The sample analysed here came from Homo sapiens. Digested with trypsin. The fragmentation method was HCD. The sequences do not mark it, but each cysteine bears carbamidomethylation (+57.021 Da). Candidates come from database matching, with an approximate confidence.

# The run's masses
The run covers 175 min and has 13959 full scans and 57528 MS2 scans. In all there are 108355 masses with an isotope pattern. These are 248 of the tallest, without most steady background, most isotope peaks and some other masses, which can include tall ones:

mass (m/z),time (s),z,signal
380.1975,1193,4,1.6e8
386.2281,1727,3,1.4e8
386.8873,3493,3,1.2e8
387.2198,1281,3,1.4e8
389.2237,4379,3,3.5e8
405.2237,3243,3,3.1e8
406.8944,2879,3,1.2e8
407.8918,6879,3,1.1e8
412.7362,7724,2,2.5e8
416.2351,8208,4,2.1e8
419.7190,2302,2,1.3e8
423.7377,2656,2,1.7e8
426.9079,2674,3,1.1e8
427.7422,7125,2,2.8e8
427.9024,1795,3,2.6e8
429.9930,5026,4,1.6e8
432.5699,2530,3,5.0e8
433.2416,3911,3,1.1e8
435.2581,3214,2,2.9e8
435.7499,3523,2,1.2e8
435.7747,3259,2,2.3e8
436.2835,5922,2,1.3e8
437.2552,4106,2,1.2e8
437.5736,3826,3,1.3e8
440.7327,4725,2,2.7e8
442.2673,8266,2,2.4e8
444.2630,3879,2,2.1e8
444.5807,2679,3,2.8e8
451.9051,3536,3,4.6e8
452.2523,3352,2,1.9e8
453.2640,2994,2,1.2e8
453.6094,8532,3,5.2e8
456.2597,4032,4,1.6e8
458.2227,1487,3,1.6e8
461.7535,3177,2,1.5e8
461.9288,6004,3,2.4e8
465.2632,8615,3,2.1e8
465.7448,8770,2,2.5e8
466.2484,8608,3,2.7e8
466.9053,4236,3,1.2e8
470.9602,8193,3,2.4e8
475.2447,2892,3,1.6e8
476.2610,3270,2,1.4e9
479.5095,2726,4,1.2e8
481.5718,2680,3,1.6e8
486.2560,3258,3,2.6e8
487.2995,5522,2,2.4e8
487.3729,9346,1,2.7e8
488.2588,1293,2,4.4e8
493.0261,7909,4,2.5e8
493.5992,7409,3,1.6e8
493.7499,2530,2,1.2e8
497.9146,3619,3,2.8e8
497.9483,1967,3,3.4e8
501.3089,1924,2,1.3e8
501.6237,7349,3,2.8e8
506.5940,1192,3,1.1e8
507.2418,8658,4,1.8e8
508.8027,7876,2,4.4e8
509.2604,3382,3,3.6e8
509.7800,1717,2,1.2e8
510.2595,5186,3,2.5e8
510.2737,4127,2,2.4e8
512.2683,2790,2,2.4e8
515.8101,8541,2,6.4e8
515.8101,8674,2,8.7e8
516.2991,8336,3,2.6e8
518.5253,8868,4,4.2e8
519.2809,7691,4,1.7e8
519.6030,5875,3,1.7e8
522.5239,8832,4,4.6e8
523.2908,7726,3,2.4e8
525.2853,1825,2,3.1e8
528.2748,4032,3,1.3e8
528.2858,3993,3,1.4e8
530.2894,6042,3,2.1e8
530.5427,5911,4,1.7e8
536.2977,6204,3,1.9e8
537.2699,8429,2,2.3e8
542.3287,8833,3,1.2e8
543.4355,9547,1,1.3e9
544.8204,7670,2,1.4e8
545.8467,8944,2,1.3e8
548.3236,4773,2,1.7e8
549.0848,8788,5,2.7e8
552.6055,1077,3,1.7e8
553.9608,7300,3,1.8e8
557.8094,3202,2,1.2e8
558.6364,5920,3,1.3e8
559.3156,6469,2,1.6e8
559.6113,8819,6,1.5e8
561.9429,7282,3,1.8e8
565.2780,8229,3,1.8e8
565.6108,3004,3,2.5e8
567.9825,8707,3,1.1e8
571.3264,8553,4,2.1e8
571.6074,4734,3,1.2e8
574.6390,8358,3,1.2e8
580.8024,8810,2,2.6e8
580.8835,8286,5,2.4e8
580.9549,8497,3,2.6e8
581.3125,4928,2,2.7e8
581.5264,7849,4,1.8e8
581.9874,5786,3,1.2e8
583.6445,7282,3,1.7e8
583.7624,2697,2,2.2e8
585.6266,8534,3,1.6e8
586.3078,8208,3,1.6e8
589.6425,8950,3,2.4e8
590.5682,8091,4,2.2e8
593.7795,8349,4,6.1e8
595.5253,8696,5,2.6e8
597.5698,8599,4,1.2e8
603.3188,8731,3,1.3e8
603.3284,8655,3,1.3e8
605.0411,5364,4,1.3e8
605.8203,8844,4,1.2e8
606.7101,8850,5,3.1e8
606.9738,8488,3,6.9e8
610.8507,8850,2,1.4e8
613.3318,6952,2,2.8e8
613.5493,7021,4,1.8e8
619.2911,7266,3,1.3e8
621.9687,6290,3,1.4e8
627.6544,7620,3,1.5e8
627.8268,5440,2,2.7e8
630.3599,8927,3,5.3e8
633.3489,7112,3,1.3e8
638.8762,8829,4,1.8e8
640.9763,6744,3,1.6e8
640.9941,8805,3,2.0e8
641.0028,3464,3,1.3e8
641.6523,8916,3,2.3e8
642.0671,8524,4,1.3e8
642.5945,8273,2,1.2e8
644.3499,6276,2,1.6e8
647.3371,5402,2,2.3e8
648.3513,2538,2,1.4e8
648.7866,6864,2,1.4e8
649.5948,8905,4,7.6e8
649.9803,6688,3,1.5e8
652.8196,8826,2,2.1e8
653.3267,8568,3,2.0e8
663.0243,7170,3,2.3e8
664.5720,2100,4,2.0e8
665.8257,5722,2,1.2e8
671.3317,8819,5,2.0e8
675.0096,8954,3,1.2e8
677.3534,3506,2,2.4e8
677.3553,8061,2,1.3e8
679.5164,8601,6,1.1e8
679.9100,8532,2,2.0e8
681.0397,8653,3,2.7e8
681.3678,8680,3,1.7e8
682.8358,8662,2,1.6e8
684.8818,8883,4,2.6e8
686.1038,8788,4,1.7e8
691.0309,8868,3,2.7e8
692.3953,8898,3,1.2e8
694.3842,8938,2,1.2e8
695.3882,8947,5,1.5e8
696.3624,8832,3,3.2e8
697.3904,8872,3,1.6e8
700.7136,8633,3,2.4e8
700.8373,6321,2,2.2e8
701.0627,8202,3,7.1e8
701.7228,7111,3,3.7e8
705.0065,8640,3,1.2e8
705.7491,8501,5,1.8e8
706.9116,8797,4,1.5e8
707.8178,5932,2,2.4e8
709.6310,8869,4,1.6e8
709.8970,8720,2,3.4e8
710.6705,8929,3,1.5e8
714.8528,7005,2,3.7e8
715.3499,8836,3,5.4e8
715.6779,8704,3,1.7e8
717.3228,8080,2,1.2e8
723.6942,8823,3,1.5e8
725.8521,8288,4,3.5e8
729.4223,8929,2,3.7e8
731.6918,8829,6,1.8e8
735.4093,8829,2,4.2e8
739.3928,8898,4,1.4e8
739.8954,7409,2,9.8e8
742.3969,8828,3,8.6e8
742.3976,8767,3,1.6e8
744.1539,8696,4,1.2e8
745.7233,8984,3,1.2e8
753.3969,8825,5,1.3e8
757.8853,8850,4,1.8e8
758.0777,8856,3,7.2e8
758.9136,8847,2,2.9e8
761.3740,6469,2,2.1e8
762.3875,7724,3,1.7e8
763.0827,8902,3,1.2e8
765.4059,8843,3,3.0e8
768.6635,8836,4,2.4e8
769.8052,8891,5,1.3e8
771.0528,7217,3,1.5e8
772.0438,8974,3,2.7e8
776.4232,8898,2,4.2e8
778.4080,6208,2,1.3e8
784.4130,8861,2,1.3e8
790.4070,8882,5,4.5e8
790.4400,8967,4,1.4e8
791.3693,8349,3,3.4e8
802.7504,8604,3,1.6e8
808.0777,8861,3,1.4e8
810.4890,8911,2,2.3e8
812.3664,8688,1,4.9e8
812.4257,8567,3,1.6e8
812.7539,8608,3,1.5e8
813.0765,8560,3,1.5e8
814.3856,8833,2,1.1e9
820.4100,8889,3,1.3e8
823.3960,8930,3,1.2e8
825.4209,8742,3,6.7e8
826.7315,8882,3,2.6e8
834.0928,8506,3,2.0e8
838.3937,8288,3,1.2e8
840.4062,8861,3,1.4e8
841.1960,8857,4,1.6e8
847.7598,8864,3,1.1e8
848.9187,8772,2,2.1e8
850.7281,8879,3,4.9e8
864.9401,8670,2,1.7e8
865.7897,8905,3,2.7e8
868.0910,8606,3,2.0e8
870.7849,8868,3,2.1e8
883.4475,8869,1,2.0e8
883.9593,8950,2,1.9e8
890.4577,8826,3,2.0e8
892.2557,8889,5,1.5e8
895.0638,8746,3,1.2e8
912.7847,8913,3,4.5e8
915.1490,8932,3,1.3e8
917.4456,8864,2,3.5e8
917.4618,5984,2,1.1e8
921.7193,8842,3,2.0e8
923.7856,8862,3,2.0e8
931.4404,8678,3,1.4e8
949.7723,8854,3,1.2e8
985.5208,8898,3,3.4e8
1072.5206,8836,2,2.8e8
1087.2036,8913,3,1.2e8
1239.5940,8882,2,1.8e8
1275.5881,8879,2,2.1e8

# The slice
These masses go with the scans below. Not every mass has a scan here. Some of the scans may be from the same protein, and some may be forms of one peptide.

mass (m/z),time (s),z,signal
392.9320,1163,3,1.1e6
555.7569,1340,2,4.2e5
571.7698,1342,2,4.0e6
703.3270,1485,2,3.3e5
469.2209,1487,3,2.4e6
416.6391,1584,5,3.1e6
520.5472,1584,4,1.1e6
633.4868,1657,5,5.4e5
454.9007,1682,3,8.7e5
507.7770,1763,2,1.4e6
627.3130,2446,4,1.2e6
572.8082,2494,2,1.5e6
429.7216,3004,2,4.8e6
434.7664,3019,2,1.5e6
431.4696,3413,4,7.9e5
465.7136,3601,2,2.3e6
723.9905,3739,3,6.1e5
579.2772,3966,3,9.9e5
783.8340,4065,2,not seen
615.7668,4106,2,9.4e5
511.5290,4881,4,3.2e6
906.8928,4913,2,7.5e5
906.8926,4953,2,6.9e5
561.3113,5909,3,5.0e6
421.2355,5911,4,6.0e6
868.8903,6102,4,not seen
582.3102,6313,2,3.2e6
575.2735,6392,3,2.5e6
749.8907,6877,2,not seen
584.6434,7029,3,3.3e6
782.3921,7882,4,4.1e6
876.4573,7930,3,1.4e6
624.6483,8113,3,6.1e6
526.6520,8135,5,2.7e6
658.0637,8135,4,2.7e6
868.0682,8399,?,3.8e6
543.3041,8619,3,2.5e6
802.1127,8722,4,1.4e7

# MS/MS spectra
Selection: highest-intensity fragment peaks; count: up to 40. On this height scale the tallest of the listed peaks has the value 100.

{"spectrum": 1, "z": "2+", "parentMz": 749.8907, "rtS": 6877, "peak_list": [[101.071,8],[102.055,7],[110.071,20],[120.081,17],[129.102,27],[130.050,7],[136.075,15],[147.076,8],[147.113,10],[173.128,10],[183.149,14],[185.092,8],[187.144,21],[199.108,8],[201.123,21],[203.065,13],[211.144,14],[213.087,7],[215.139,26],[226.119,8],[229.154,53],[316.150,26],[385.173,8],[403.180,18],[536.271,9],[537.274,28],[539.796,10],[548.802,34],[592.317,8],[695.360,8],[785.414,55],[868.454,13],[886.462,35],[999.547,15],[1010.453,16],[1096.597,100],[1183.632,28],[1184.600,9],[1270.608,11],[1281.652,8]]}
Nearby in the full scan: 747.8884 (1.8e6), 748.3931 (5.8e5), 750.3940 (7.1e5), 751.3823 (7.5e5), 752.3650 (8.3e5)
Top candidate: SDISPLTPRESSPL
How sure: 99%
Other possibilities: none
Source protein: Microtubule-associated protein 1B (MAP1B, P46821)
Peak identities: 102.055: Imm-E | 173.128: internal-IS-CO | 185.092: internal-SP | 187.144: internal-LT-CO | 199.108: internal-TP | 201.123: internal-IS | 203.065: b2 | 211.144: y2-H2O | 215.139: internal-LT | 229.154: y2 | 316.150: b3 | 385.173: b4-H2O | 403.180: b4 | 539.796: y10-H2O^2 | 548.802: y10^2 | 592.317: y11^2 | 785.414: y7 | 868.454: y8-H2O | 886.462: y8 | 999.547: y9 | 1096.597: y10 | 1183.632: y11

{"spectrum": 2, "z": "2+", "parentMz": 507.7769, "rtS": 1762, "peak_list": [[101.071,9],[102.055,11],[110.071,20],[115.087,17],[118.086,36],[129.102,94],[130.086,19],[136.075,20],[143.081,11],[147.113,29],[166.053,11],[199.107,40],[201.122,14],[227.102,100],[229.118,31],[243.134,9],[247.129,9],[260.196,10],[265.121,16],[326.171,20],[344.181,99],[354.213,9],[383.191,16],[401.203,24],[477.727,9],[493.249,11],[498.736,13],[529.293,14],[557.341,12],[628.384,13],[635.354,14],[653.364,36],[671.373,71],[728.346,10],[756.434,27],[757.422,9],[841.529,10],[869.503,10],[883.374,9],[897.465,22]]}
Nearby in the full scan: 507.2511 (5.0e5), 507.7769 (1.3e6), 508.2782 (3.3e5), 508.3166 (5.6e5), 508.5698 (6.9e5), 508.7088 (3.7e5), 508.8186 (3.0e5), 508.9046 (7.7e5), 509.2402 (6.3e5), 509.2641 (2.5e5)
Top candidate: AAKPTTTPEV
How sure: 75%
Other possibilities: none
Source protein: Microtubule-associated protein 1B (MAP1B, P46821), if the peptide is right
Peak identities: 102.055: Imm-E | 115.087: a2 | 118.086: y1 | 143.081: b2 | 229.118: y2-H2O | 247.129: y2 | 326.171: y3-H2O | 344.181: y3 | 401.203: internal-PTTT | 653.364: b7-H2O | 671.373: b7 | 897.465: b9

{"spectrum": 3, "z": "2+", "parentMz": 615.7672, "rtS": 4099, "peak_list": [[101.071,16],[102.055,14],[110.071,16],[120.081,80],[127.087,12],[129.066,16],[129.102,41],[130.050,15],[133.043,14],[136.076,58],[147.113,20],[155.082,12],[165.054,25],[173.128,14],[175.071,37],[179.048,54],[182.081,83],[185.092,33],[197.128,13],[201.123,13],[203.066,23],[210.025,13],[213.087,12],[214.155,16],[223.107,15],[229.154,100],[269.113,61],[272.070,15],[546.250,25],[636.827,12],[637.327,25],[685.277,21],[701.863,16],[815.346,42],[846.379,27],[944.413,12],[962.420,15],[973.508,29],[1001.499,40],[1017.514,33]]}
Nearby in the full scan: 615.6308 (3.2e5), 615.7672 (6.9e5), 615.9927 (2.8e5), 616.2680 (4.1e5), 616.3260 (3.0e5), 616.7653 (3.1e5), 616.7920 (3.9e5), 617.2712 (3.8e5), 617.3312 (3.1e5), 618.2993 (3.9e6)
Top candidate: DSGGKTPGDFSY
How sure: 90%
Other possibilities: none
Source protein: Microtubule-associated protein 1B (MAP1B, P46821)
Peak identities: 120.081: Imm-F | 127.087: internal-PG-CO | 136.076: Imm-Y | 155.082: internal-PG | 175.071: a2 | 182.081: y1 | 203.066: b2 | 269.113: y2 | 546.250: b6 | 685.277: y6 | 815.346: b9 | 944.413: b10-H2O | 962.420: b10

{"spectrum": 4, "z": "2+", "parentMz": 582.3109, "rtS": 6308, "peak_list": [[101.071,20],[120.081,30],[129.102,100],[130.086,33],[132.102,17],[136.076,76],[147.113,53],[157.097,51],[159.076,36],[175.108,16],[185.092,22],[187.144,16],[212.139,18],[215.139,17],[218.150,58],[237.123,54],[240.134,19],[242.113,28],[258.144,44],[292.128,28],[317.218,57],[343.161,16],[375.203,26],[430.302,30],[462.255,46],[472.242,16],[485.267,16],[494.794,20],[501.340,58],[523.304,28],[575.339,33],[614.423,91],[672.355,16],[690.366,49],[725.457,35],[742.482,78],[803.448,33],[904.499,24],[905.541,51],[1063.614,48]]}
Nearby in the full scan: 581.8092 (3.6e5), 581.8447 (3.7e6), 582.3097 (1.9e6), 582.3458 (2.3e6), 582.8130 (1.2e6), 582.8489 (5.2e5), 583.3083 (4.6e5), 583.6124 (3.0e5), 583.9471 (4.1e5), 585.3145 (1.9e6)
Top candidate: ASTTLDIKDSI
How sure: 99%
Other possibilities: none
Source protein: Microtubule-associated protein 1B (MAP1B, P46821)
Peak identities: 132.102: y1 | 159.076: b2 | 242.113: b3-H2O | 343.161: b4-H2O | 462.255: y4 | 575.339: y5 | 672.355: y6-H2O | 690.366: y6 | 803.448: y7 | 904.499: y8

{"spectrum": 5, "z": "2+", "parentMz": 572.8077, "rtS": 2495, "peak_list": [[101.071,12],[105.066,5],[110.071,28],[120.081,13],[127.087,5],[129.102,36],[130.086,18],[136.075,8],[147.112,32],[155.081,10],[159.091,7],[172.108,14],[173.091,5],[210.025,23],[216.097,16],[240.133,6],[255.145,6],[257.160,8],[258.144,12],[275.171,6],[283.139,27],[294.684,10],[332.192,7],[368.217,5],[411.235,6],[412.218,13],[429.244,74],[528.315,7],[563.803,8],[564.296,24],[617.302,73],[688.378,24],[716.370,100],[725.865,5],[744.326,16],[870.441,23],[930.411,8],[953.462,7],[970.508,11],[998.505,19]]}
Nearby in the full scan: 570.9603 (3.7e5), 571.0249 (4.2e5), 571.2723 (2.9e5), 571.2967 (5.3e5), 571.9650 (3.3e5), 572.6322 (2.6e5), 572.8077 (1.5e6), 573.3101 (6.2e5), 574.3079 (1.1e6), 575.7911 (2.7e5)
Top candidate: RFSPEVPGQK
How sure: 99%
Other possibilities: none
Source protein: Microtubule-associated protein 1B (MAP1B, P46821)
Peak identities: 101.071: Imm-Q | 120.081: Imm-F | 127.087: internal-PG-CO | 129.102: y1-H2O | 130.086: y1-NH3 | 147.112: y1 | 155.081: internal-PG | 257.160: y2-H2O | 258.144: y2-NH3 | 275.171: y2 | 283.139: internal-PGQ | 332.192: y3 | 411.235: y4-H2O | 412.218: y4-NH3 | 429.244: y4 | 528.315: y5 | 563.803: precursor-H2O^2 | 564.296: precursor-NH3^2 | 617.302: b5 | 688.378: a6 | 716.370: b6 | 870.441: b8 | 970.508: a9 | 998.505: b9

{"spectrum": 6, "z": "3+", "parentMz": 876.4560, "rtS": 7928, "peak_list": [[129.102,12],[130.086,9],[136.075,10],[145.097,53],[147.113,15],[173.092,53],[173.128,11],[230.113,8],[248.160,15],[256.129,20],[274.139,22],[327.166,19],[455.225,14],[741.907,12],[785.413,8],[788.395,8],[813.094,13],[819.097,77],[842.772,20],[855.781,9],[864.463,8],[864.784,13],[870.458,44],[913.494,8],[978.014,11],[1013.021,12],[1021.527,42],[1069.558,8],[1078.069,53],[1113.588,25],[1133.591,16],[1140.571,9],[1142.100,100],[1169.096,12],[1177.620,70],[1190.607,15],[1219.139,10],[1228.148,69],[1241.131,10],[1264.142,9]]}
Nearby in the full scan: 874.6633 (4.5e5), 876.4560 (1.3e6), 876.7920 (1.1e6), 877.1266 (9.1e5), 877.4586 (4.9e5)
Top candidate: TATAGAISELTESRLRSGTGAFTTTK
How sure: 90%
Other possibilities: none
Source protein: Cytospin-B (SPECC1, Q5M775)
Peak identities: 129.102: y1-H2O | 130.086: y1-NH3 | 145.097: a2 | 147.113: y1 | 173.092: b2 | 230.113: internal-TAG | 248.160: y2 | 256.129: b3-H2O | 274.139: b3 | 327.166: b4-H2O | 455.225: b6-H2O | 741.907: y14^2 | 785.413: y23^3 | 819.097: y24^3 | 842.772: y25^3 | 870.458: precursor-H2O^3 | 913.494: y17^2 | 978.014: y18^2 | 1013.021: y19-NH3^2 | 1021.527: y19^2 | 1069.558: y20-NH3^2 | 1078.069: y20^2 | 1113.588: y21^2 | 1133.591: y22-NH3^2 | 1142.100: y22^2 | 1169.096: y23-NH3^2 | 1177.620: y23^2 | 1190.607: b24^2 | 1219.139: y24-H2O^2 | 1228.148: y24^2 | 1241.131: b25^2

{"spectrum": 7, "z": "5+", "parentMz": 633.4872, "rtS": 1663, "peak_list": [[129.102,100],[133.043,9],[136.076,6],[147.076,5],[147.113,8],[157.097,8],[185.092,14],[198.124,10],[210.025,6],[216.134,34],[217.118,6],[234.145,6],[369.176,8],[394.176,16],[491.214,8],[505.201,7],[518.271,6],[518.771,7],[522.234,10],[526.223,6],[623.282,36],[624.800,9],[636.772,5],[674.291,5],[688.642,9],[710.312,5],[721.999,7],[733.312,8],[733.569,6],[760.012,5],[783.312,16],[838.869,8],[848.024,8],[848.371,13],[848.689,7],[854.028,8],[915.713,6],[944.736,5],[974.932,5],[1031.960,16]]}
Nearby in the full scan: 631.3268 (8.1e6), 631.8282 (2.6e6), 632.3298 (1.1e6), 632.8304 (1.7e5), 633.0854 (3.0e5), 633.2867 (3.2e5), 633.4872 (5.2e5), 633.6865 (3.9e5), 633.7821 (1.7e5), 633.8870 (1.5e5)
Top candidate: SKPSTTPTSRCGFCNRPGATNTCTQCSK selected as M+2
How sure: 90%
Other possibilities: none
Source protein: Spermatogenesis-associated protein 2 (SPATA2, Q9UM82)
Peak identities: 129.102: y1-H2O | 133.043: Imm-C(cam) | 147.113: y1 | 157.097: b3^2 | 198.124: b2-H2O | 216.134: b2 | 217.118: y2-NH3 | 234.145: y2 | 394.176: y3 | 522.234: y4 | 623.282: y5 | 721.999: b20^3 | 783.312: y6 | 854.028: y22^3

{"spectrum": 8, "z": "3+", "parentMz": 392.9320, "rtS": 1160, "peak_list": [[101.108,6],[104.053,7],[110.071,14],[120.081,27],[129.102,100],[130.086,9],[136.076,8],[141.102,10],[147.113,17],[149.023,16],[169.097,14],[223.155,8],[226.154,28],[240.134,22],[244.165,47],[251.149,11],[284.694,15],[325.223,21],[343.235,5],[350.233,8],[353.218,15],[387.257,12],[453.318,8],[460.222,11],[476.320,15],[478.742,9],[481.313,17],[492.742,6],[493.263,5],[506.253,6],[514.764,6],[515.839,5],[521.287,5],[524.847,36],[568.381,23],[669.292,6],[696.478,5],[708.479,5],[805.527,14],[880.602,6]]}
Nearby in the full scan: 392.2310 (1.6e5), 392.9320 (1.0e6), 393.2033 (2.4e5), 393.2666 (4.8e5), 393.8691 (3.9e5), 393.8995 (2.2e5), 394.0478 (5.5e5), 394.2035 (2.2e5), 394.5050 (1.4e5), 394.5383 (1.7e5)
Top candidate: KPAALKPKVPK
How sure: 99%
Other possibilities: none
Source protein: Microtubule-associated protein 1B (MAP1B, P46821)
Peak identities: 101.108: a1 | 129.102: y1-H2O | 130.086: y1-NH3 | 141.102: internal-PA-CO | 147.113: y1 | 169.097: internal-PA | 226.154: b2 | 240.134: internal-PAA | 244.165: y2 | 284.694: y5^2 | 325.223: y3-H2O | 343.235: y3 | 350.233: y10^3 | 353.218: internal-PAAL | 387.257: precursor-NH3^3 | 453.318: y4-H2O | 476.320: y9^2 | 481.313: b5 | 515.839: b10^2 | 524.847: y10^2 | 568.381: y5 | 696.478: y6 | 880.602: y8

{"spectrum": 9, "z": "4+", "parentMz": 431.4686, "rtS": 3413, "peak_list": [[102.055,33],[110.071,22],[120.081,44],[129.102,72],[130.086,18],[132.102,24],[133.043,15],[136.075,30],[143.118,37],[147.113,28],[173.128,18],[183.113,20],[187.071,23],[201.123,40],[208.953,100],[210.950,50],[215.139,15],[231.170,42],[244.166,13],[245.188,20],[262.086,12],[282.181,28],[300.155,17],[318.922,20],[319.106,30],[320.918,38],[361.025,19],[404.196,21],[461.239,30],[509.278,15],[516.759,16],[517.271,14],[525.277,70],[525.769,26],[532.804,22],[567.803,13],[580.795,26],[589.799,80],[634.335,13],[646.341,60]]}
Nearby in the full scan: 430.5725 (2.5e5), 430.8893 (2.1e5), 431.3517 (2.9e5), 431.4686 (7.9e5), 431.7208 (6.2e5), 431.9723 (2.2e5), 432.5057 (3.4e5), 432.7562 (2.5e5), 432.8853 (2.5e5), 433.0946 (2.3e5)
Top candidate: CTGILEQGRFEREK
How sure: 90%
Other possibilities: none
Source protein: Cytospin-B (SPECC1, Q5M775)
Peak identities: 102.055: Imm-E | 120.081: Imm-F | 129.102: y1-H2O | 130.086: y1-NH3 | 133.043: a1 | 147.113: y1 | 262.086: b2 | 319.106: b3 | 516.759: y8-NH3^2 | 525.277: y8^2 | 580.795: y9-H2O^2 | 589.799: y9^2 | 646.341: y10^2

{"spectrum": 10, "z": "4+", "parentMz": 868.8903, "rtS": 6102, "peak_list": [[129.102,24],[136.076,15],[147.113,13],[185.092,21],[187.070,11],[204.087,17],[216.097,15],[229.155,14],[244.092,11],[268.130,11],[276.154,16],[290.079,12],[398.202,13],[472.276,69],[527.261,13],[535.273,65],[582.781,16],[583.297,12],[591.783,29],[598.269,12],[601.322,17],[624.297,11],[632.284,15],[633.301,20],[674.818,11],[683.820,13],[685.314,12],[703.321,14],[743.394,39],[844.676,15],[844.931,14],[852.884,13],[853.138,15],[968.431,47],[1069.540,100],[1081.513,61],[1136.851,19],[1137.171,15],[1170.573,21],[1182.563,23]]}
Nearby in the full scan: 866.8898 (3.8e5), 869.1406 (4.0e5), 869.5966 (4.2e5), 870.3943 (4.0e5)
Top candidate: KGPAESPDEGITTTEGEGECEQTPEELEPVEK
How sure: 90%
Other possibilities: none
Source protein: Microtubule-associated protein 1B (MAP1B, P46821)
Peak identities: 129.102: y1-H2O | 147.113: y1 | 185.092: internal-SP | 187.070: internal-EG | 244.092: internal-GEG | 276.154: y2 | 290.079: internal-EC | 472.276: y4 | 535.273: y9^2 | 582.781: b12-H2O^2 | 591.783: b12^2 | 598.269: internal-PEELE | 601.322: y5 | 633.301: b13-H2O^2 | 683.820: b14-H2O^2 | 968.431: b10 | 1069.540: y9 | 1081.513: b11 | 1182.563: b12

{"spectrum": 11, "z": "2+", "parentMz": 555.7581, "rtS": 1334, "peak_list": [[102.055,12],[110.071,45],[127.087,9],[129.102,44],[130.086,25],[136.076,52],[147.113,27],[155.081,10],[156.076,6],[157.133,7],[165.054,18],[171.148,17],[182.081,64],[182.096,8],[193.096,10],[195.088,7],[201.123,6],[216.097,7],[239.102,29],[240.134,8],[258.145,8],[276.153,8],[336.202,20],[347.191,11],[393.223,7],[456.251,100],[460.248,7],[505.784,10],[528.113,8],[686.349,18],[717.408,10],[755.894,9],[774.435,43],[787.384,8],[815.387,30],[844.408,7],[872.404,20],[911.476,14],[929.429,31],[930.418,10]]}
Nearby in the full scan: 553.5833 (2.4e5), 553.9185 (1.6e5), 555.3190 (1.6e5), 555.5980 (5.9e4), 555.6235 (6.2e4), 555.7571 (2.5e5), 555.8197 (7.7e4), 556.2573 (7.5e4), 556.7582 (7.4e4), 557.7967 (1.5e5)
Top candidate: TTRTPEEGGY
How sure: 99%
Other possibilities: none
Source protein: Microtubule-associated protein 1B (MAP1B, P46821)
Peak identities: 102.055: Imm-E | 136.076: Imm-Y | 182.081: y1 | 239.102: y2 | 460.248: b4 | 686.349: b6 | 815.387: b7 | 844.408: a8 | 872.404: b8 | 929.429: b9

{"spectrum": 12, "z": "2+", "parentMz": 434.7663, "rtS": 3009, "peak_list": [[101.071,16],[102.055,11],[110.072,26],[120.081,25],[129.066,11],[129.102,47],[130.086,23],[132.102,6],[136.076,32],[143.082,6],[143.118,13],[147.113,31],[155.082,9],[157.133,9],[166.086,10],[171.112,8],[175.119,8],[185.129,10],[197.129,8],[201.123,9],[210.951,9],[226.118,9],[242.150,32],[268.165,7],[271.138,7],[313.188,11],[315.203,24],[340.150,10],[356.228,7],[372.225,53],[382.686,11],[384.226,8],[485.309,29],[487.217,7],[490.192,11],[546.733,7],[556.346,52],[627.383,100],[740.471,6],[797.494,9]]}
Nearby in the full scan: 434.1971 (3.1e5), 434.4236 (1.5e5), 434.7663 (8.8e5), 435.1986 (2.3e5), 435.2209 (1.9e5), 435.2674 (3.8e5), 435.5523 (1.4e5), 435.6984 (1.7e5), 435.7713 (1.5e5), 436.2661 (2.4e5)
Top candidate: AGIAAIGPAK
How sure: 99%
Other possibilities: none
Source protein: Microtubule-associated protein 1B (MAP1B, P46821)
Peak identities: 101.071: a2 | 129.066: b2 | 129.102: y1-H2O | 130.086: y1-NH3 | 143.082: internal-AA | 143.118: internal-GI-CO | 147.113: y1 | 155.082: internal-GP | 157.133: internal-IA-CO | 171.112: internal-GI | 185.129: internal-IA | 201.123: y2-NH3 | 226.118: internal-GPA | 242.150: b3 | 268.165: internal-IGP | 313.188: b4 | 315.203: y3 | 356.228: a5 | 372.225: y4 | 384.226: b5 | 485.309: y5 | 556.346: y6 | 627.383: y7 | 740.471: y8 | 797.494: y9

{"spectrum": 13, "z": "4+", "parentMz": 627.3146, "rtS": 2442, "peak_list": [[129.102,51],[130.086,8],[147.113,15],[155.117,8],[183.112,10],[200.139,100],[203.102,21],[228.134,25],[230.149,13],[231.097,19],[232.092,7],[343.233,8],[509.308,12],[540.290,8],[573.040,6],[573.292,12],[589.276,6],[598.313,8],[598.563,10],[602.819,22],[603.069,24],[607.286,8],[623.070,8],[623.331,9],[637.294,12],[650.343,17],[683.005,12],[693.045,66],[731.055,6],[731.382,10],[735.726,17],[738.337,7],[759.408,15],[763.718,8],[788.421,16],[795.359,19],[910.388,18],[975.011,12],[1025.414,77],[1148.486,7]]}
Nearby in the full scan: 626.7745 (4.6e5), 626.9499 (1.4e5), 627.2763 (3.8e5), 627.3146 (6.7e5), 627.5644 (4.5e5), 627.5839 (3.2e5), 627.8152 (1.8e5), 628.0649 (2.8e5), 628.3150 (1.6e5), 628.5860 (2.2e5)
Top candidate: TETKPSVTEKEVPSKEEPS[Phospho]PVK
How sure: 85%
Other possibilities: none
Source protein: Microtubule-associated protein 1B (MAP1B, P46821)
Peak identities: 129.102: y1-H2O | 130.086: y1-NH3 | 147.113: y1 | 203.102: a2 | 231.097: b2 | 343.233: y3 | 509.308: y5-H3PO4 | 540.290: y10-H3PO4^2 | 589.276: y10^2 | 602.819: precursor-H3PO4^4 | 603.069: precursor-H3PO4^4 isotope | 607.286: y5 | 683.005: y18^3 | 975.011: y18-H3PO4^2

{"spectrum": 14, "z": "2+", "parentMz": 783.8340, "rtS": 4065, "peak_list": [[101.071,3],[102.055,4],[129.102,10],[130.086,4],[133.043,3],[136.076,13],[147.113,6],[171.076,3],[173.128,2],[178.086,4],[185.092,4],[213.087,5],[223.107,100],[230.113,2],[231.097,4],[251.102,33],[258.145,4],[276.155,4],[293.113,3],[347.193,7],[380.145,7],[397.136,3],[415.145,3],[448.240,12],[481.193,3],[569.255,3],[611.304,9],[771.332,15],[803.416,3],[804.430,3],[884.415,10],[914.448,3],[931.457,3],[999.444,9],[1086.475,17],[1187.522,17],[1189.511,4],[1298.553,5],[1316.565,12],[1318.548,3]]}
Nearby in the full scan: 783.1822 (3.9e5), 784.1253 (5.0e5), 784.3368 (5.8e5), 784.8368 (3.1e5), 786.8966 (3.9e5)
Top candidate: SYETSDLCYTAEK
How sure: 99%
Other possibilities: none
Source protein: Microtubule-associated protein 1B (MAP1B, P46821)
Peak identities: 102.055: Imm-E | 129.102: y1-H2O | 130.086: y1-NH3 | 133.043: Imm-C(cam) | 136.076: Imm-Y | 147.113: y1 | 213.087: internal-ET-H2O | 223.107: a2 | 231.097: internal-ET | 251.102: b2 | 258.145: y2-H2O | 276.155: y2 | 293.113: internal-YE | 347.193: y3 | 380.145: b3 | 448.240: y4 | 481.193: b4 | 611.304: y5 | 771.332: y6 | 884.415: y7 | 999.444: y8 | 1086.475: y9 | 1187.522: y10 | 1298.553: y11-H2O | 1316.565: y11

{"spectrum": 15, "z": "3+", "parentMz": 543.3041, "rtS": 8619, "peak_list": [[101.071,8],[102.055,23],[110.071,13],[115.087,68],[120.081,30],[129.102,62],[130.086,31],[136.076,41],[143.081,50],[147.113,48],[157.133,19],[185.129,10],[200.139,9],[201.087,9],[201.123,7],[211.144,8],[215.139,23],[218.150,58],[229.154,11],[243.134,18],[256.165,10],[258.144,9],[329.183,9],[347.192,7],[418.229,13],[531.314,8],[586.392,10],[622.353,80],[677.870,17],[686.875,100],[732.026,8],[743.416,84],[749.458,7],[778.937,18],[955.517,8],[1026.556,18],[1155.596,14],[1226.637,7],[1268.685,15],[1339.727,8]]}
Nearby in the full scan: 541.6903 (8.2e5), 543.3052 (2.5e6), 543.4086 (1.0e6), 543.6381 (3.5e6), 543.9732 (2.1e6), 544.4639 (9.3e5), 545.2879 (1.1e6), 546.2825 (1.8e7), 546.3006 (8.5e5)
Top candidate: AALESQVRELLAEAK
How sure: 99%
Other possibilities: none
Source protein: Cytospin-B (SPECC1, Q5M775)
Peak identities: 101.071: Imm-Q | 102.055: Imm-E | 115.087: a2 | 129.102: y1-H2O | 130.086: y1-NH3 | 143.081: b2 | 147.113: y1 | 157.133: internal-AL-CO | 185.129: internal-AL | 200.139: y2-H2O | 201.087: internal-AE | 201.123: y2-NH3 | 215.139: internal-LE-CO | 218.150: y2 | 243.134: internal-LE | 256.165: b3 | 329.183: y3-H2O | 347.192: y3 | 418.229: y4 | 531.314: y5 | 622.353: y11^2 | 677.870: y12-H2O^2 | 686.875: y12^2 | 743.416: y13^2 | 778.937: y14^2

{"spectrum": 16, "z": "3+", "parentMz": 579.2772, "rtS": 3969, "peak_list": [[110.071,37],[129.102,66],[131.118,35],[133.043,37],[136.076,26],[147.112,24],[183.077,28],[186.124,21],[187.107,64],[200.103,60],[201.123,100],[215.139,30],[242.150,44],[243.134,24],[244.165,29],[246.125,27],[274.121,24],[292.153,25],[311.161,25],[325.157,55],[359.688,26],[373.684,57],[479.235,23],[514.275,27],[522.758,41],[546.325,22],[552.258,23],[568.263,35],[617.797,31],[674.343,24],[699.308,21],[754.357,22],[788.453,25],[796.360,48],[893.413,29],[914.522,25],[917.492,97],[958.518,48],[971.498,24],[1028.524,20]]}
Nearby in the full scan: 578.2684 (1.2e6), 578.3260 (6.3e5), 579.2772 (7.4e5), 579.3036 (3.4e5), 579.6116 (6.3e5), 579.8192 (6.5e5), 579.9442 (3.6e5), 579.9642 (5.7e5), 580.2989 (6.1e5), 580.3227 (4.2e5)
Top candidate: DLCLVSSCEYKHPK
How sure: 90%
Other possibilities: none
Source protein: Microtubule-associated protein 1B (MAP1B, P46821)
Peak identities: 110.071: Imm-H | 129.102: y1-H2O | 133.043: Imm-C(cam) | 136.076: Imm-Y | 147.112: y1 | 201.123: a2 | 244.165: y2 | 568.263: y9^2 | 617.797: y10^2 | 674.343: y11^2 | 754.357: y12^2

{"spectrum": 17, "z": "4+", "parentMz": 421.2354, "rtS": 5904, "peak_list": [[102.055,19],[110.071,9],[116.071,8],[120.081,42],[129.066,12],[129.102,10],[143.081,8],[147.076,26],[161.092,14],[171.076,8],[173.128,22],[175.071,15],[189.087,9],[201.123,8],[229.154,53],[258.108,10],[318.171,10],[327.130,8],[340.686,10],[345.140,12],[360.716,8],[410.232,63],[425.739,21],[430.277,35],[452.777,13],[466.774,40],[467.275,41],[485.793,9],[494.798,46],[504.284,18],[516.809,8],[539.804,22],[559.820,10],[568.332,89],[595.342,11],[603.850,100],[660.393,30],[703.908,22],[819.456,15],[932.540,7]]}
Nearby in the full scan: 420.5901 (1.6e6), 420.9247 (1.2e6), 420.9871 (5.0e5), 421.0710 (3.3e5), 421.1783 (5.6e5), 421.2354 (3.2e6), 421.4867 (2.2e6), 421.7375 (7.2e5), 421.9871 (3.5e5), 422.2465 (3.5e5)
Top candidate: SSTSLAFESRLSRLK
How sure: 99%
Other possibilities: none
Source protein: Cytospin-B (SPECC1, Q5M775)
Peak identities: 102.055: Imm-E | 120.081: Imm-F | 129.102: y1-H2O | 147.076: a2 | 161.092: internal-ST-CO | 171.076: internal-ST-H2O | 173.128: internal-SL-CO | 175.071: b2 | 189.087: internal-ST | 201.123: internal-SL | 258.108: b3-H2O | 345.140: b4-H2O | 430.277: y7^2 | 485.793: y8-H2O^2 | 494.798: y8^2 | 559.820: y9-NH3^2 | 568.332: y9^2 | 595.342: y10-NH3^2 | 603.850: y10^2 | 660.393: y11^2 | 703.908: y12^2

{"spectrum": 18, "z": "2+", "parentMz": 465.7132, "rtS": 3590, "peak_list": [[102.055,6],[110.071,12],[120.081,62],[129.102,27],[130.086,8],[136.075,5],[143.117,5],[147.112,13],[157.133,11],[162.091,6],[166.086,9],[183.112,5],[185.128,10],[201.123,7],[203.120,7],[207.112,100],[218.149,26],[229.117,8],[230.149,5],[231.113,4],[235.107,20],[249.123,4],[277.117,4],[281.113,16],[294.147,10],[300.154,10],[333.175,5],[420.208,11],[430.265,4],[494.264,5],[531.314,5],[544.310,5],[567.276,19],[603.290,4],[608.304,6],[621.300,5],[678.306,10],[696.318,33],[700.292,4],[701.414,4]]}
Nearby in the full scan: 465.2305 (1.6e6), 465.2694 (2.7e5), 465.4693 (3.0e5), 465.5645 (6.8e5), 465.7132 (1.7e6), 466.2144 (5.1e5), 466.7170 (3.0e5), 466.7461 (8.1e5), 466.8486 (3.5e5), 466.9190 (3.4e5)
Top candidate: SFEFSDAK
How sure: 99%
Other possibilities: none
Source protein: Microtubule-associated protein 1B (MAP1B, P46821)
Peak identities: 102.055: Imm-E | 120.081: Imm-F | 129.102: y1-H2O | 130.086: y1-NH3 | 147.112: y1 | 201.123: y2-NH3 | 207.112: a2 | 218.149: y2 | 235.107: b2 | 249.123: internal-FE-CO | 277.117: internal-FE | 333.175: y3 | 420.208: y4 | 567.276: y5 | 678.306: y6-H2O | 696.318: y6

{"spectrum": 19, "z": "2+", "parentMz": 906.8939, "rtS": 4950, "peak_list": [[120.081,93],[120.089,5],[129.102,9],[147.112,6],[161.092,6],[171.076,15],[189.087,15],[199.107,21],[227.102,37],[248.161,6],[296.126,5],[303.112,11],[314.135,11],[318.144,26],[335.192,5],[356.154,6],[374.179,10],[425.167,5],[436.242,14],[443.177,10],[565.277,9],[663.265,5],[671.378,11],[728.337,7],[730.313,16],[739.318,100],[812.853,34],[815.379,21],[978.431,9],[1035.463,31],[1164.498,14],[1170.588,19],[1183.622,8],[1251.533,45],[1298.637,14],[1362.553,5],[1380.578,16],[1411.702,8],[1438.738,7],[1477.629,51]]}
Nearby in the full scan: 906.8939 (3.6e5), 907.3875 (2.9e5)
Top candidate: TSFPESEGYSYETSTK
How sure: 99%
Other possibilities: none
Source protein: Microtubule-associated protein 1B (MAP1B, P46821)
Peak identities: 120.081: Imm-F | 129.102: y1-H2O | 147.112: y1 | 161.092: a2 | 171.076: b2-H2O | 189.087: b2 | 199.107: internal-PE-CO | 227.102: internal-PE | 248.161: y2 | 296.126: internal-PES-H2O | 314.135: internal-PES | 318.144: b3-H2O | 335.192: y3 | 436.242: y4 | 443.177: internal-PESE | 565.277: y5 | 663.265: internal-PESEGY | 728.337: y6 | 730.313: y13-H2O^2 | 739.318: y13^2 | 812.853: y14^2 | 815.379: y7 | 978.431: y8 | 1035.463: y9 | 1164.498: y10 | 1251.533: y11 | 1362.553: y12-H2O | 1380.578: y12 | 1477.629: y13

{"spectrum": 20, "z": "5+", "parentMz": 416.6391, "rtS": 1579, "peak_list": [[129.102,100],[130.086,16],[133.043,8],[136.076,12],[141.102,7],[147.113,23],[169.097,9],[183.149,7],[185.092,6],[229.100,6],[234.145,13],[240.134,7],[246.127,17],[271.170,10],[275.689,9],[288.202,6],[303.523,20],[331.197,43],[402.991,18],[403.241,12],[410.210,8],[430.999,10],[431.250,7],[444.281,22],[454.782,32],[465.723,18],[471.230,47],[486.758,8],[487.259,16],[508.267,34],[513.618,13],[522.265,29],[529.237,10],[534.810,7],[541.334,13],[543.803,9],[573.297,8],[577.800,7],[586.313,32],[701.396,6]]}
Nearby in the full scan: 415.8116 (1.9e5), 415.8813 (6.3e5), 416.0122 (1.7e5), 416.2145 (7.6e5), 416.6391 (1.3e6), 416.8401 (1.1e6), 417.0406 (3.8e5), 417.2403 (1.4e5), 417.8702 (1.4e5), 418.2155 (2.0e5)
Top candidate: QRADSRESLKPAAKPLPSK
How sure: 99%
Other possibilities: none
Source protein: Microtubule-associated protein 1B (MAP1B, P46821)
Peak identities: 129.102: y1-H2O | 130.086: y1-NH3 | 141.102: internal-PA-CO | 147.113: y1 | 169.097: internal-PA | 185.092: internal-PS | 234.145: y2 | 240.134: internal-PAA | 271.170: y5^2 | 303.523: y9^3 | 331.197: y3 | 444.281: y4 | 454.782: y9^2 | 465.723: b8^2 | 471.230: b4 | 513.618: b14^3 | 522.265: b9^2 | 541.334: y5 | 577.800: b10-NH3^2 | 586.313: b10^2

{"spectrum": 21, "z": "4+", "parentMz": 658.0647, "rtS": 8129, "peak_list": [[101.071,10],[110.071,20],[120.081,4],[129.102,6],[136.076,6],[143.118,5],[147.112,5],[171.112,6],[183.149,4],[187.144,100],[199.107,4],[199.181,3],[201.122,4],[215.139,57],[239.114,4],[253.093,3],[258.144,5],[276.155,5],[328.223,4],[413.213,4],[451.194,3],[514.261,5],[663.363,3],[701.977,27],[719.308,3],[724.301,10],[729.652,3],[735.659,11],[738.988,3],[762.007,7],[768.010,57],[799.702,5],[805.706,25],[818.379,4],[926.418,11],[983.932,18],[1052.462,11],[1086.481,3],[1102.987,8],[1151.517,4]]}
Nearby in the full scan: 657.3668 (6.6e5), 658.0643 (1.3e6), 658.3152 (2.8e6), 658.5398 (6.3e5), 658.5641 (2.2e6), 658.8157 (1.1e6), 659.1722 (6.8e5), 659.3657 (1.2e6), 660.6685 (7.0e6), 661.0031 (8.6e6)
Top candidate: TLIPTHDSEVMREWYQETHEK
How sure: 99%
Other possibilities: none
Source protein: Microtubule-associated protein 1B (MAP1B, P46821)
Peak identities: 101.071: Imm-Q | 110.071: Imm-H | 129.102: y1-H2O | 136.076: Imm-Y | 147.112: y1 | 171.112: internal-PT-CO | 187.144: a2 | 199.107: internal-PT | 215.139: b2 | 239.114: internal-TH | 253.093: internal-HD | 258.144: y2-H2O | 276.155: y2 | 328.223: b3 | 413.213: y3 | 451.194: internal-PTHD | 514.261: y4 | 701.977: y16^3 | 735.659: y17^3 | 768.010: y18^3 | 805.706: y19^3 | 818.379: y12^2 | 926.418: y14^2 | 983.932: y15^2 | 1052.462: y16^2 | 1102.987: y17^2 | 1151.517: y18^2

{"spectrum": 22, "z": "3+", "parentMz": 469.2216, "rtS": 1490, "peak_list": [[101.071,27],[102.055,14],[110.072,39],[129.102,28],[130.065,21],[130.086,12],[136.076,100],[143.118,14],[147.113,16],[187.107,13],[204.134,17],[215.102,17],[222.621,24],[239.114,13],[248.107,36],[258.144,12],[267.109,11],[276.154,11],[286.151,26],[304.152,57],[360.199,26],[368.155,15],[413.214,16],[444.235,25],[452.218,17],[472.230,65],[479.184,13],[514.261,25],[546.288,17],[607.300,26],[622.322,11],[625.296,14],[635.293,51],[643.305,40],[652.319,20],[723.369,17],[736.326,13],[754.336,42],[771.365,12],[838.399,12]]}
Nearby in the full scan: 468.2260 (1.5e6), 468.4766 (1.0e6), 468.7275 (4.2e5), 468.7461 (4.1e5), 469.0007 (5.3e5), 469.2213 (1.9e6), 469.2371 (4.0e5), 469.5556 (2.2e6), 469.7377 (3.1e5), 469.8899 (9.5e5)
Compared with scan 21, the neutral mass is about 1223.59 Da lighter. Shared peaks include that scan's y1, y2, y3 and y4.
Top candidate: REWYQETHEK
How sure: 99%
Other possibilities: none
Source protein: Microtubule-associated protein 1B (MAP1B, P46821)
Peak identities: 101.071: Imm-Q | 102.055: Imm-E | 110.072: Imm-H | 129.102: y1-H2O | 130.086: y1-NH3 | 136.076: Imm-Y | 147.113: y1 | 239.114: internal-TH | 258.144: y2-H2O | 267.109: internal-HE | 276.154: y2 | 286.151: b2 | 368.155: internal-ETH | 413.214: y3 | 444.235: a3 | 472.230: b3 | 514.261: y4 | 607.300: a4 | 625.296: y5-H2O | 635.293: b4 | 643.305: y5 | 754.336: y6-NH3 | 771.365: y6

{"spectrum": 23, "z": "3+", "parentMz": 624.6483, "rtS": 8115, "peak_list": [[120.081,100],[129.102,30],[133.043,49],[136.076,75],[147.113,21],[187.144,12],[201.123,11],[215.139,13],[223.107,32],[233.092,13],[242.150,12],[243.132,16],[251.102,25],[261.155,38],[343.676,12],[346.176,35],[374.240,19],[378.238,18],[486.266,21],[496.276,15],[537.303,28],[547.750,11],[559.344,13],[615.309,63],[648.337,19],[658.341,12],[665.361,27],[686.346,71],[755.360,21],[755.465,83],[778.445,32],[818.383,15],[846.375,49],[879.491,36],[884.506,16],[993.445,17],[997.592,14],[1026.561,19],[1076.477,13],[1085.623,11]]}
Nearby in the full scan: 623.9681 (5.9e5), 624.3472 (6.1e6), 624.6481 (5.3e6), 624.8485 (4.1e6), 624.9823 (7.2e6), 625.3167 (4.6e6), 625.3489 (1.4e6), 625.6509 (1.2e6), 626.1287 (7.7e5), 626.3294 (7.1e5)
Top candidate: RSIEEACFTLQYLNK
How sure: 99%
Other possibilities: none
Source protein: Microtubule-associated protein 1B (MAP1B, P46821)
Peak identities: 120.081: Imm-F | 129.102: y1-H2O | 133.043: Imm-C(cam) | 136.076: Imm-Y | 147.113: y1 | 187.144: internal-TL-CO | 201.123: internal-SI | 215.139: internal-TL | 242.150: internal-LQ | 243.132: internal-IE | 261.155: y2 | 343.676: b6^2 | 374.240: y3 | 486.266: b4 | 537.303: y4 | 547.750: b9^2 | 615.309: b5 | 648.337: y5-NH3 | 665.361: y5 | 686.346: b6 | 778.445: y6 | 818.383: a7 | 846.375: b7 | 879.491: y7 | 993.445: b8 | 1026.561: y8 | 1076.477: b9-H2O
Looks chimeric with: YSLEPVAVELK/2 at m/z 624.35, with 251.102: b2 | 559.344: y5 | 755.465: y7 | 884.506: y8 | 997.592: y9

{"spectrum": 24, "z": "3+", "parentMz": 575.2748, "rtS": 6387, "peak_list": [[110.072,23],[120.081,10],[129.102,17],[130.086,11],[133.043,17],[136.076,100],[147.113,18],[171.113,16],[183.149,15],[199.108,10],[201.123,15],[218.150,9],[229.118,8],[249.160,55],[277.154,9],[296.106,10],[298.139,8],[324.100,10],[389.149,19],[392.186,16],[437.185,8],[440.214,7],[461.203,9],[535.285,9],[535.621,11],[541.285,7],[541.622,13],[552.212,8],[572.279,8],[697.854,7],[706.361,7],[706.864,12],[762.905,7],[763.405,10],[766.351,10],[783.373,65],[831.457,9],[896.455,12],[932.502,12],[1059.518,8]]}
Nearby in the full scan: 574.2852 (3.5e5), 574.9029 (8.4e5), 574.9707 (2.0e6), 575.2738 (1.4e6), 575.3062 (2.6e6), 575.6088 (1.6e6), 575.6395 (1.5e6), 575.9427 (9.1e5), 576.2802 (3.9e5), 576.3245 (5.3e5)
Top candidate: YLDLCYIPNHSNSK
How sure: 99%
Other possibilities: none
Source protein: Microtubule-associated protein 1B (MAP1B, P46821)
Peak identities: 110.072: Imm-H | 129.102: y1-H2O | 130.086: y1-NH3 | 133.043: Imm-C(cam) | 136.076: Imm-Y | 147.113: y1 | 201.123: internal-LD-CO | 229.118: internal-LD | 249.160: a2 | 277.154: b2 | 296.106: internal-CY-CO | 324.100: internal-CY | 389.149: internal-DLC | 392.186: b3 | 437.185: internal-LCY | 440.214: y8-NH3^2 | 552.212: internal-DLCY | 572.279: y5 | 766.351: y7-NH3 | 783.373: y7 | 896.455: y8 | 1059.518: y9

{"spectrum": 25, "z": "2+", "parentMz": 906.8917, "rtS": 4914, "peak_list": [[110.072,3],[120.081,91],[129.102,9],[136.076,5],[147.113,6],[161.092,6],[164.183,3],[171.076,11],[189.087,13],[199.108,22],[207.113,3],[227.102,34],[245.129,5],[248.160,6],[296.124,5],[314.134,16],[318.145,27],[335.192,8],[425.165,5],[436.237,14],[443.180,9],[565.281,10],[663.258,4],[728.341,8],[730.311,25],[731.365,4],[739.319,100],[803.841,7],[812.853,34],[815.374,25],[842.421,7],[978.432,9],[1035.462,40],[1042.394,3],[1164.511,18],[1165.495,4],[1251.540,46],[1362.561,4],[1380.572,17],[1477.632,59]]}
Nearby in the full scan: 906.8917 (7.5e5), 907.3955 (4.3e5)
Same precursor as scan 19. Recurring here: that scan's y8, y9, y10, y11, y12, y13, y13^2 and y14^2.
Top candidate: TSFPESEGYSYETSTK
How sure: 99%
Other possibilities: none
Source protein: Microtubule-associated protein 1B (MAP1B, P46821)
Peak identities: 120.081: Imm-F | 129.102: y1-H2O | 136.076: Imm-Y | 147.113: y1 | 161.092: a2 | 171.076: b2-H2O | 189.087: b2 | 199.108: internal-PE-CO | 227.102: internal-PE | 245.129: internal-FP | 248.160: y2 | 296.124: internal-PES-H2O | 314.134: internal-PES | 318.145: b3-H2O | 335.192: y3 | 436.237: y4 | 565.281: y5 | 663.258: internal-PESEGY | 728.341: y6 | 730.311: y13-H2O^2 | 739.319: y13^2 | 803.841: y14-H2O^2 | 812.853: y14^2 | 815.374: y7 | 978.432: y8 | 1035.462: y9 | 1164.511: y10 | 1251.540: y11 | 1362.561: y12-H2O | 1380.572: y12 | 1477.632: y13

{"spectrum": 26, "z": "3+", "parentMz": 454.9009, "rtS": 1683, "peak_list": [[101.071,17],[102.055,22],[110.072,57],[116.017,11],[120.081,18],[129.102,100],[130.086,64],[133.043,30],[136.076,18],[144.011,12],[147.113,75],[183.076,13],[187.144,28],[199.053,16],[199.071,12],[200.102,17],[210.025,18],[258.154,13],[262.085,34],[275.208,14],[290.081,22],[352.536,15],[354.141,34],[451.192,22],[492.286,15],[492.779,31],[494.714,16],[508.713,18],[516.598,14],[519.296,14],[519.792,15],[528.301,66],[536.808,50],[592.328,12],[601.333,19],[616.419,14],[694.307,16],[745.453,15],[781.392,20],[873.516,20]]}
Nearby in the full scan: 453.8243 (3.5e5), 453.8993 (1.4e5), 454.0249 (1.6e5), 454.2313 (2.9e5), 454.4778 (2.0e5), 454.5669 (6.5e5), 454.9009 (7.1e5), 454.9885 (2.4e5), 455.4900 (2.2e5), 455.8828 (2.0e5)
Top candidate: CEAQQELRTVK selected as M+1
How sure: 99%
Other possibilities: none
Source protein: Cytospin-B (SPECC1, Q5M775)
Peak identities: 101.071: Imm-Q | 102.055: Imm-E | 129.102: y1-H2O | 130.086: y1-NH3 | 133.043: a1 | 147.113: y1 | 200.102: internal-AQ | 258.154: internal-RT | 262.085: a2 | 290.081: b2 | 492.286: y8-H2O^2 | 492.779: y8-NH3^2 | 528.301: y9-NH3^2 | 536.808: y9^2 | 592.328: y10-H2O^2 | 601.333: y10^2 | 616.419: y5 | 745.453: y6 | 873.516: y7

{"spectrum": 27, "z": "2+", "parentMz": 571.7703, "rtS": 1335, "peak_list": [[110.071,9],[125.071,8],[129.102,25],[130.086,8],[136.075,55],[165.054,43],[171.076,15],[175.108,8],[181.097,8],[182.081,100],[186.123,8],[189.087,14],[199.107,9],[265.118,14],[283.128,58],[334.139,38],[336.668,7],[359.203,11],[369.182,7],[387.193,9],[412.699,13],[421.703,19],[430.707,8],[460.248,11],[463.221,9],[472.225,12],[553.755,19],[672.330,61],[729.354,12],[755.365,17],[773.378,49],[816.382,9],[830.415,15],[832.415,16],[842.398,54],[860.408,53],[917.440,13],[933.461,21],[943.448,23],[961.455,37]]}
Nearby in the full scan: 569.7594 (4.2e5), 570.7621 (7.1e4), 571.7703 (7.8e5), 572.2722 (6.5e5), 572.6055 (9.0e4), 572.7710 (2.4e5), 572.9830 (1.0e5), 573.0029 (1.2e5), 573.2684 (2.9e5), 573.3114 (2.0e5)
Top candidate: TTRTPDTSTY
How sure: 99%
Other possibilities: none
Source protein: Microtubule-associated protein 1B (MAP1B, P46821)
Peak identities: 136.075: Imm-Y | 171.076: internal-TS-H2O | 175.108: a2 | 181.097: internal-TP-H2O | 182.081: y1 | 189.087: internal-TS | 199.107: internal-TP | 265.118: y2-H2O | 283.128: y2 | 336.668: b6^2 | 359.203: b3 | 387.193: b7^2 | 421.703: b8-H2O^2 | 430.707: b8^2 | 460.248: b4 | 472.225: b9-H2O^2 | 672.330: b6 | 755.365: b7-H2O | 773.378: b7 | 832.415: a8 | 842.398: b8-H2O | 860.408: b8 | 933.461: a9 | 943.448: b9-H2O | 961.455: b9

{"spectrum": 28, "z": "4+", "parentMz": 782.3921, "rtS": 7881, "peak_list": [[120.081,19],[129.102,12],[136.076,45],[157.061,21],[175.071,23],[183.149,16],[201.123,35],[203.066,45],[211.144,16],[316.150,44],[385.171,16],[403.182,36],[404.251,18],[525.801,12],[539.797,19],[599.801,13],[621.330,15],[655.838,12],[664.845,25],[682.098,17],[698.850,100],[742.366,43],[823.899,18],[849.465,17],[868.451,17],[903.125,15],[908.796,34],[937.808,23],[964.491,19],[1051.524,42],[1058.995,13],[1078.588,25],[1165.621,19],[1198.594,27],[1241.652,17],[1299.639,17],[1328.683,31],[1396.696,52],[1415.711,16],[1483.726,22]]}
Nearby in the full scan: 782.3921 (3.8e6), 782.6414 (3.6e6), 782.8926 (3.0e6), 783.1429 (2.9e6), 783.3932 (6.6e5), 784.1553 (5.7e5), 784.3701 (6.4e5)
Compared with scan 1, this peptide measures about 1627.77 Da heavier. Recurring here: scan 1's b2, b3 and b4.
Top candidate: SDISPLTPRESSPLYSPTFSDSTSAVKEK
How sure: 90%
Other possibilities: none
Source protein: Microtubule-associated protein 1B (MAP1B, P46821)
Peak identities: 120.081: Imm-F | 129.102: y1-H2O | 136.076: Imm-Y | 175.071: a2 | 183.149: internal-PL-CO | 201.123: internal-IS | 203.066: b2 | 211.144: internal-PL | 316.150: b3 | 385.171: b4-H2O | 403.182: b4 | 404.251: y3 | 599.801: y11^2 | 698.850: y13^2 | 742.366: y14^2 | 823.899: y15^2 | 849.465: y8 | 908.796: y25^3 | 937.808: y26^3 | 964.491: y9 | 1051.524: y10 | 1198.594: y11 | 1299.639: y12 | 1396.696: y13 | 1483.726: y14

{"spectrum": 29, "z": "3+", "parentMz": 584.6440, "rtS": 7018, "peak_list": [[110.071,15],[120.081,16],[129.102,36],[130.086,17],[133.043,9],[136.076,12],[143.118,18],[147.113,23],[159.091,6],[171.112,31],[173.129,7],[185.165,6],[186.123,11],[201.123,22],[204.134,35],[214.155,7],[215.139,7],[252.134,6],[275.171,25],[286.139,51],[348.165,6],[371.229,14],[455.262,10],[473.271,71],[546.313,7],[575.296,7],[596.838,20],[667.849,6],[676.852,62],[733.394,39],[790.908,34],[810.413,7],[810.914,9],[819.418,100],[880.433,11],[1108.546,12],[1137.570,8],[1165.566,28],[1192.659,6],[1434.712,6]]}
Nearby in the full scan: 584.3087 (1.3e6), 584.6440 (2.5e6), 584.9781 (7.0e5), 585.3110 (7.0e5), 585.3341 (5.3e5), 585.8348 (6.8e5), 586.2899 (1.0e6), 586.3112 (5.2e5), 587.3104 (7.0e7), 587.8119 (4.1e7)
Top candidate: LGDICTSLRYVPTAGK selected as M+1
How sure: 99%
Other possibilities: none
Source protein: Synaptotagmin-2 (SYT2, Q8N9I0)
Peak identities: 129.102: y1-H2O | 130.086: y1-NH3 | 133.043: Imm-C(cam) | 136.076: Imm-Y | 143.118: a2 | 147.113: y1 | 171.112: b2 | 173.129: internal-SL-CO | 186.123: y2-H2O | 201.123: internal-SL | 204.134: y2 | 275.171: y3 | 286.139: b3 | 455.262: y5-H2O | 473.271: y5 | 546.313: y10^2 | 596.838: y11^2 | 667.849: y12-H2O^2 | 676.852: y12^2 | 733.394: y13^2 | 790.908: y14^2 | 810.413: y15-H2O^2 | 810.914: y15-H2O^2 isotope | 819.418: y15^2 | 1192.659: y11

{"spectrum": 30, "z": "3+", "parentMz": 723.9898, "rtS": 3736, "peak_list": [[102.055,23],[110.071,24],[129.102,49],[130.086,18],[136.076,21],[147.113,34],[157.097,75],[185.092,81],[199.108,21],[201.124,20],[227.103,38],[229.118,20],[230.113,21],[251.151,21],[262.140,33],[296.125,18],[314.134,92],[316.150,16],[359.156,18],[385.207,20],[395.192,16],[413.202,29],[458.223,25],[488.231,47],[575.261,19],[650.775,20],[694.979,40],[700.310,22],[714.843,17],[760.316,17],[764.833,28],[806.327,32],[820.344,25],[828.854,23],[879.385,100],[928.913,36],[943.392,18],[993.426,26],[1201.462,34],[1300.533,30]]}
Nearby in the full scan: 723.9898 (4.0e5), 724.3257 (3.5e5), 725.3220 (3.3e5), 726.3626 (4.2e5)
Top candidate: SPEVTQEVVEEHCASPEDK
How sure: 99%
Other possibilities: none
Source protein: Microtubule-associated protein 1B (MAP1B, P46821)
Peak identities: 102.055: Imm-E | 110.071: Imm-H | 129.102: y1-H2O | 130.086: y1-NH3 | 147.113: y1 | 157.097: a2 | 185.092: b2 | 199.108: internal-PE-CO | 201.124: internal-VT | 227.103: internal-PE | 229.118: internal-EV | 230.113: internal-TQ | 262.140: y2 | 296.125: b3-H2O | 314.134: b3 | 359.156: internal-TQE | 385.207: a4 | 395.192: b4-H2O | 413.202: b4 | 458.223: internal-EVTQ | 488.231: y4 | 575.261: y5 | 650.775: y11^2 | 694.979: y18^3 | 700.310: y12^2 | 764.833: y13^2 | 806.327: y7 | 820.344: y14-NH3^2 | 828.854: y14^2 | 879.385: y15^2 | 928.913: y16^2 | 943.392: y8 | 993.426: y17^2 | 1201.462: y10 | 1300.533: y11

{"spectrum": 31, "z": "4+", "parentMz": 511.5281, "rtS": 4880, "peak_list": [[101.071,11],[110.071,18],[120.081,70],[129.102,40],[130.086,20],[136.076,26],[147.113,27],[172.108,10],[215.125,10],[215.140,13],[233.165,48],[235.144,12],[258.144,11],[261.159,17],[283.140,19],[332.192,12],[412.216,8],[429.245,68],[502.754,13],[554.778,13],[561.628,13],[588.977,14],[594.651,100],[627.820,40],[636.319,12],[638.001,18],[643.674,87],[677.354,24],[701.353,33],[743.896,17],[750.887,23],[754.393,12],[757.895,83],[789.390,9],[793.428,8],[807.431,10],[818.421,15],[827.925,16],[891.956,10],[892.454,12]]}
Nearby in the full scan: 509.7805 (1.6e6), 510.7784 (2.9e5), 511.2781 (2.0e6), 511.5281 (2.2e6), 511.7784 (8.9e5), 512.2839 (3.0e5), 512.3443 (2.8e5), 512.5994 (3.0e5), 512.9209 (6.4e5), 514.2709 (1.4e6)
Top candidate: LFVSRHSARFSPEVPGQK selected as M+1
How sure: 90%
Other possibilities: none
Source protein: Microtubule-associated protein 1B (MAP1B, P46821)
Peak identities: 101.071: Imm-Q | 110.071: Imm-H | 120.081: Imm-F | 129.102: y1-H2O | 130.086: y1-NH3 | 147.113: y1 | 215.125: y4^2 | 233.165: a2 | 258.144: y2-NH3 | 261.159: b2 | 283.140: internal-PGQ | 332.192: y3 | 412.216: y4-NH3 | 429.245: y4 | 561.628: y15^3 | 594.651: y16^3 | 643.674: y17^3 | 757.895: b13^2 | 807.431: b14^2

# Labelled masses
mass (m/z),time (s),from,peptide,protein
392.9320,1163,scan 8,KPAALKPKVPK,MAP1B
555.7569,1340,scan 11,TTRTPEEGGY,MAP1B
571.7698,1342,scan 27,TTRTPDTSTY,MAP1B
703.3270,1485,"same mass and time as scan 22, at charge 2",REWYQETHEK,MAP1B
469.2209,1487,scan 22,REWYQETHEK,MAP1B
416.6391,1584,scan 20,QRADSRESLKPAAKPLPSK,MAP1B
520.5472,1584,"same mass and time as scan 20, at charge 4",QRADSRESLKPAAKPLPSK,MAP1B
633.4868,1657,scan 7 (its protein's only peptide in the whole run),SKPSTTPTSRCGFCNRPGATNTCTQCSK selected as M+2,SPATA2 (rests on one peptide)
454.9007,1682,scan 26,CEAQQELRTVK selected as M+1,SPECC1
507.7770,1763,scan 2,AAKPTTTPEV (uncertain),"MAP1B, if the peptide is right"
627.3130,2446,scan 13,TETKPSVTEKEVPSKEEPS[Phospho]PVK,MAP1B
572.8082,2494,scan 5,RFSPEVPGQK,MAP1B
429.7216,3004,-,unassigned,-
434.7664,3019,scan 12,AGIAAIGPAK,MAP1B
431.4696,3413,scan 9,CTGILEQGRFEREK,SPECC1
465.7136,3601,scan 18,SFEFSDAK,MAP1B
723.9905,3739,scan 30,SPEVTQEVVEEHCASPEDK,MAP1B
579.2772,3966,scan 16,DLCLVSSCEYKHPK,MAP1B
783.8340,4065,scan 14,SYETSDLCYTAEK,MAP1B
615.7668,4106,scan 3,DSGGKTPGDFSY,MAP1B
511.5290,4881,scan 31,LFVSRHSARFSPEVPGQK selected as M+1,MAP1B
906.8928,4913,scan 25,TSFPESEGYSYETSTK,MAP1B
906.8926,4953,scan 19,TSFPESEGYSYETSTK,MAP1B
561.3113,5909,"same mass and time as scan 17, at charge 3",SSTSLAFESRLSRLK,SPECC1
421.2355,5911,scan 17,SSTSLAFESRLSRLK,SPECC1
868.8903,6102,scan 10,KGPAESPDEGITTTEGEGECEQTPEELEPVEK,MAP1B
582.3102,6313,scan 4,ASTTLDIKDSI,MAP1B
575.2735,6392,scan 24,YLDLCYIPNHSNSK,MAP1B
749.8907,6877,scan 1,SDISPLTPRESSPL,MAP1B
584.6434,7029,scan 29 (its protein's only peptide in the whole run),LGDICTSLRYVPTAGK selected as M+1,SYT2 (rests on one peptide)
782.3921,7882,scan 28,SDISPLTPRESSPLYSPTFSDSTSAVKEK,MAP1B
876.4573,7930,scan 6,TATAGAISELTESRLRSGTGAFTTTK,SPECC1
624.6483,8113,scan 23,RSIEEACFTLQYLNK,MAP1B
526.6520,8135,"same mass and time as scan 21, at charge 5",TLIPTHDSEVMREWYQETHEK,MAP1B
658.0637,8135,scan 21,TLIPTHDSEVMREWYQETHEK,MAP1B
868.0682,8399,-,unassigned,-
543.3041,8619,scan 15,AALESQVRELLAEAK,SPECC1
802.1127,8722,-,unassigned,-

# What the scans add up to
- Scans 1, 3, 4, 5, 8, 10, 11, 12, 13, 14, 16, 18, 19, 20, 21, 22, 23, 24, 25, 27, 28, 30 and 31: 22 peptides of Microtubule-associated protein 1B (MAP1B, P46821). These scans cover residues 81-98, 376-390, 537-555, 596-617, 751-761, 812-821, 886-917, 1233-1243, 1298-1316, 1362-1369, 1782-1810, 1859-1870, 1946-1955, 2015-2040, 2058-2070, 2081-2094, 2357-2370 and 2419-2439 of its 2468 residues. Scan 2 may belong here too.
- Scans 6, 9, 15, 17 and 26: 5 peptides of Cytospin-B (SPECC1, Q5M775). These scans cover residues 37-51, 76-101, 164-178, 470-483 and 740-750 of its 1068 residues.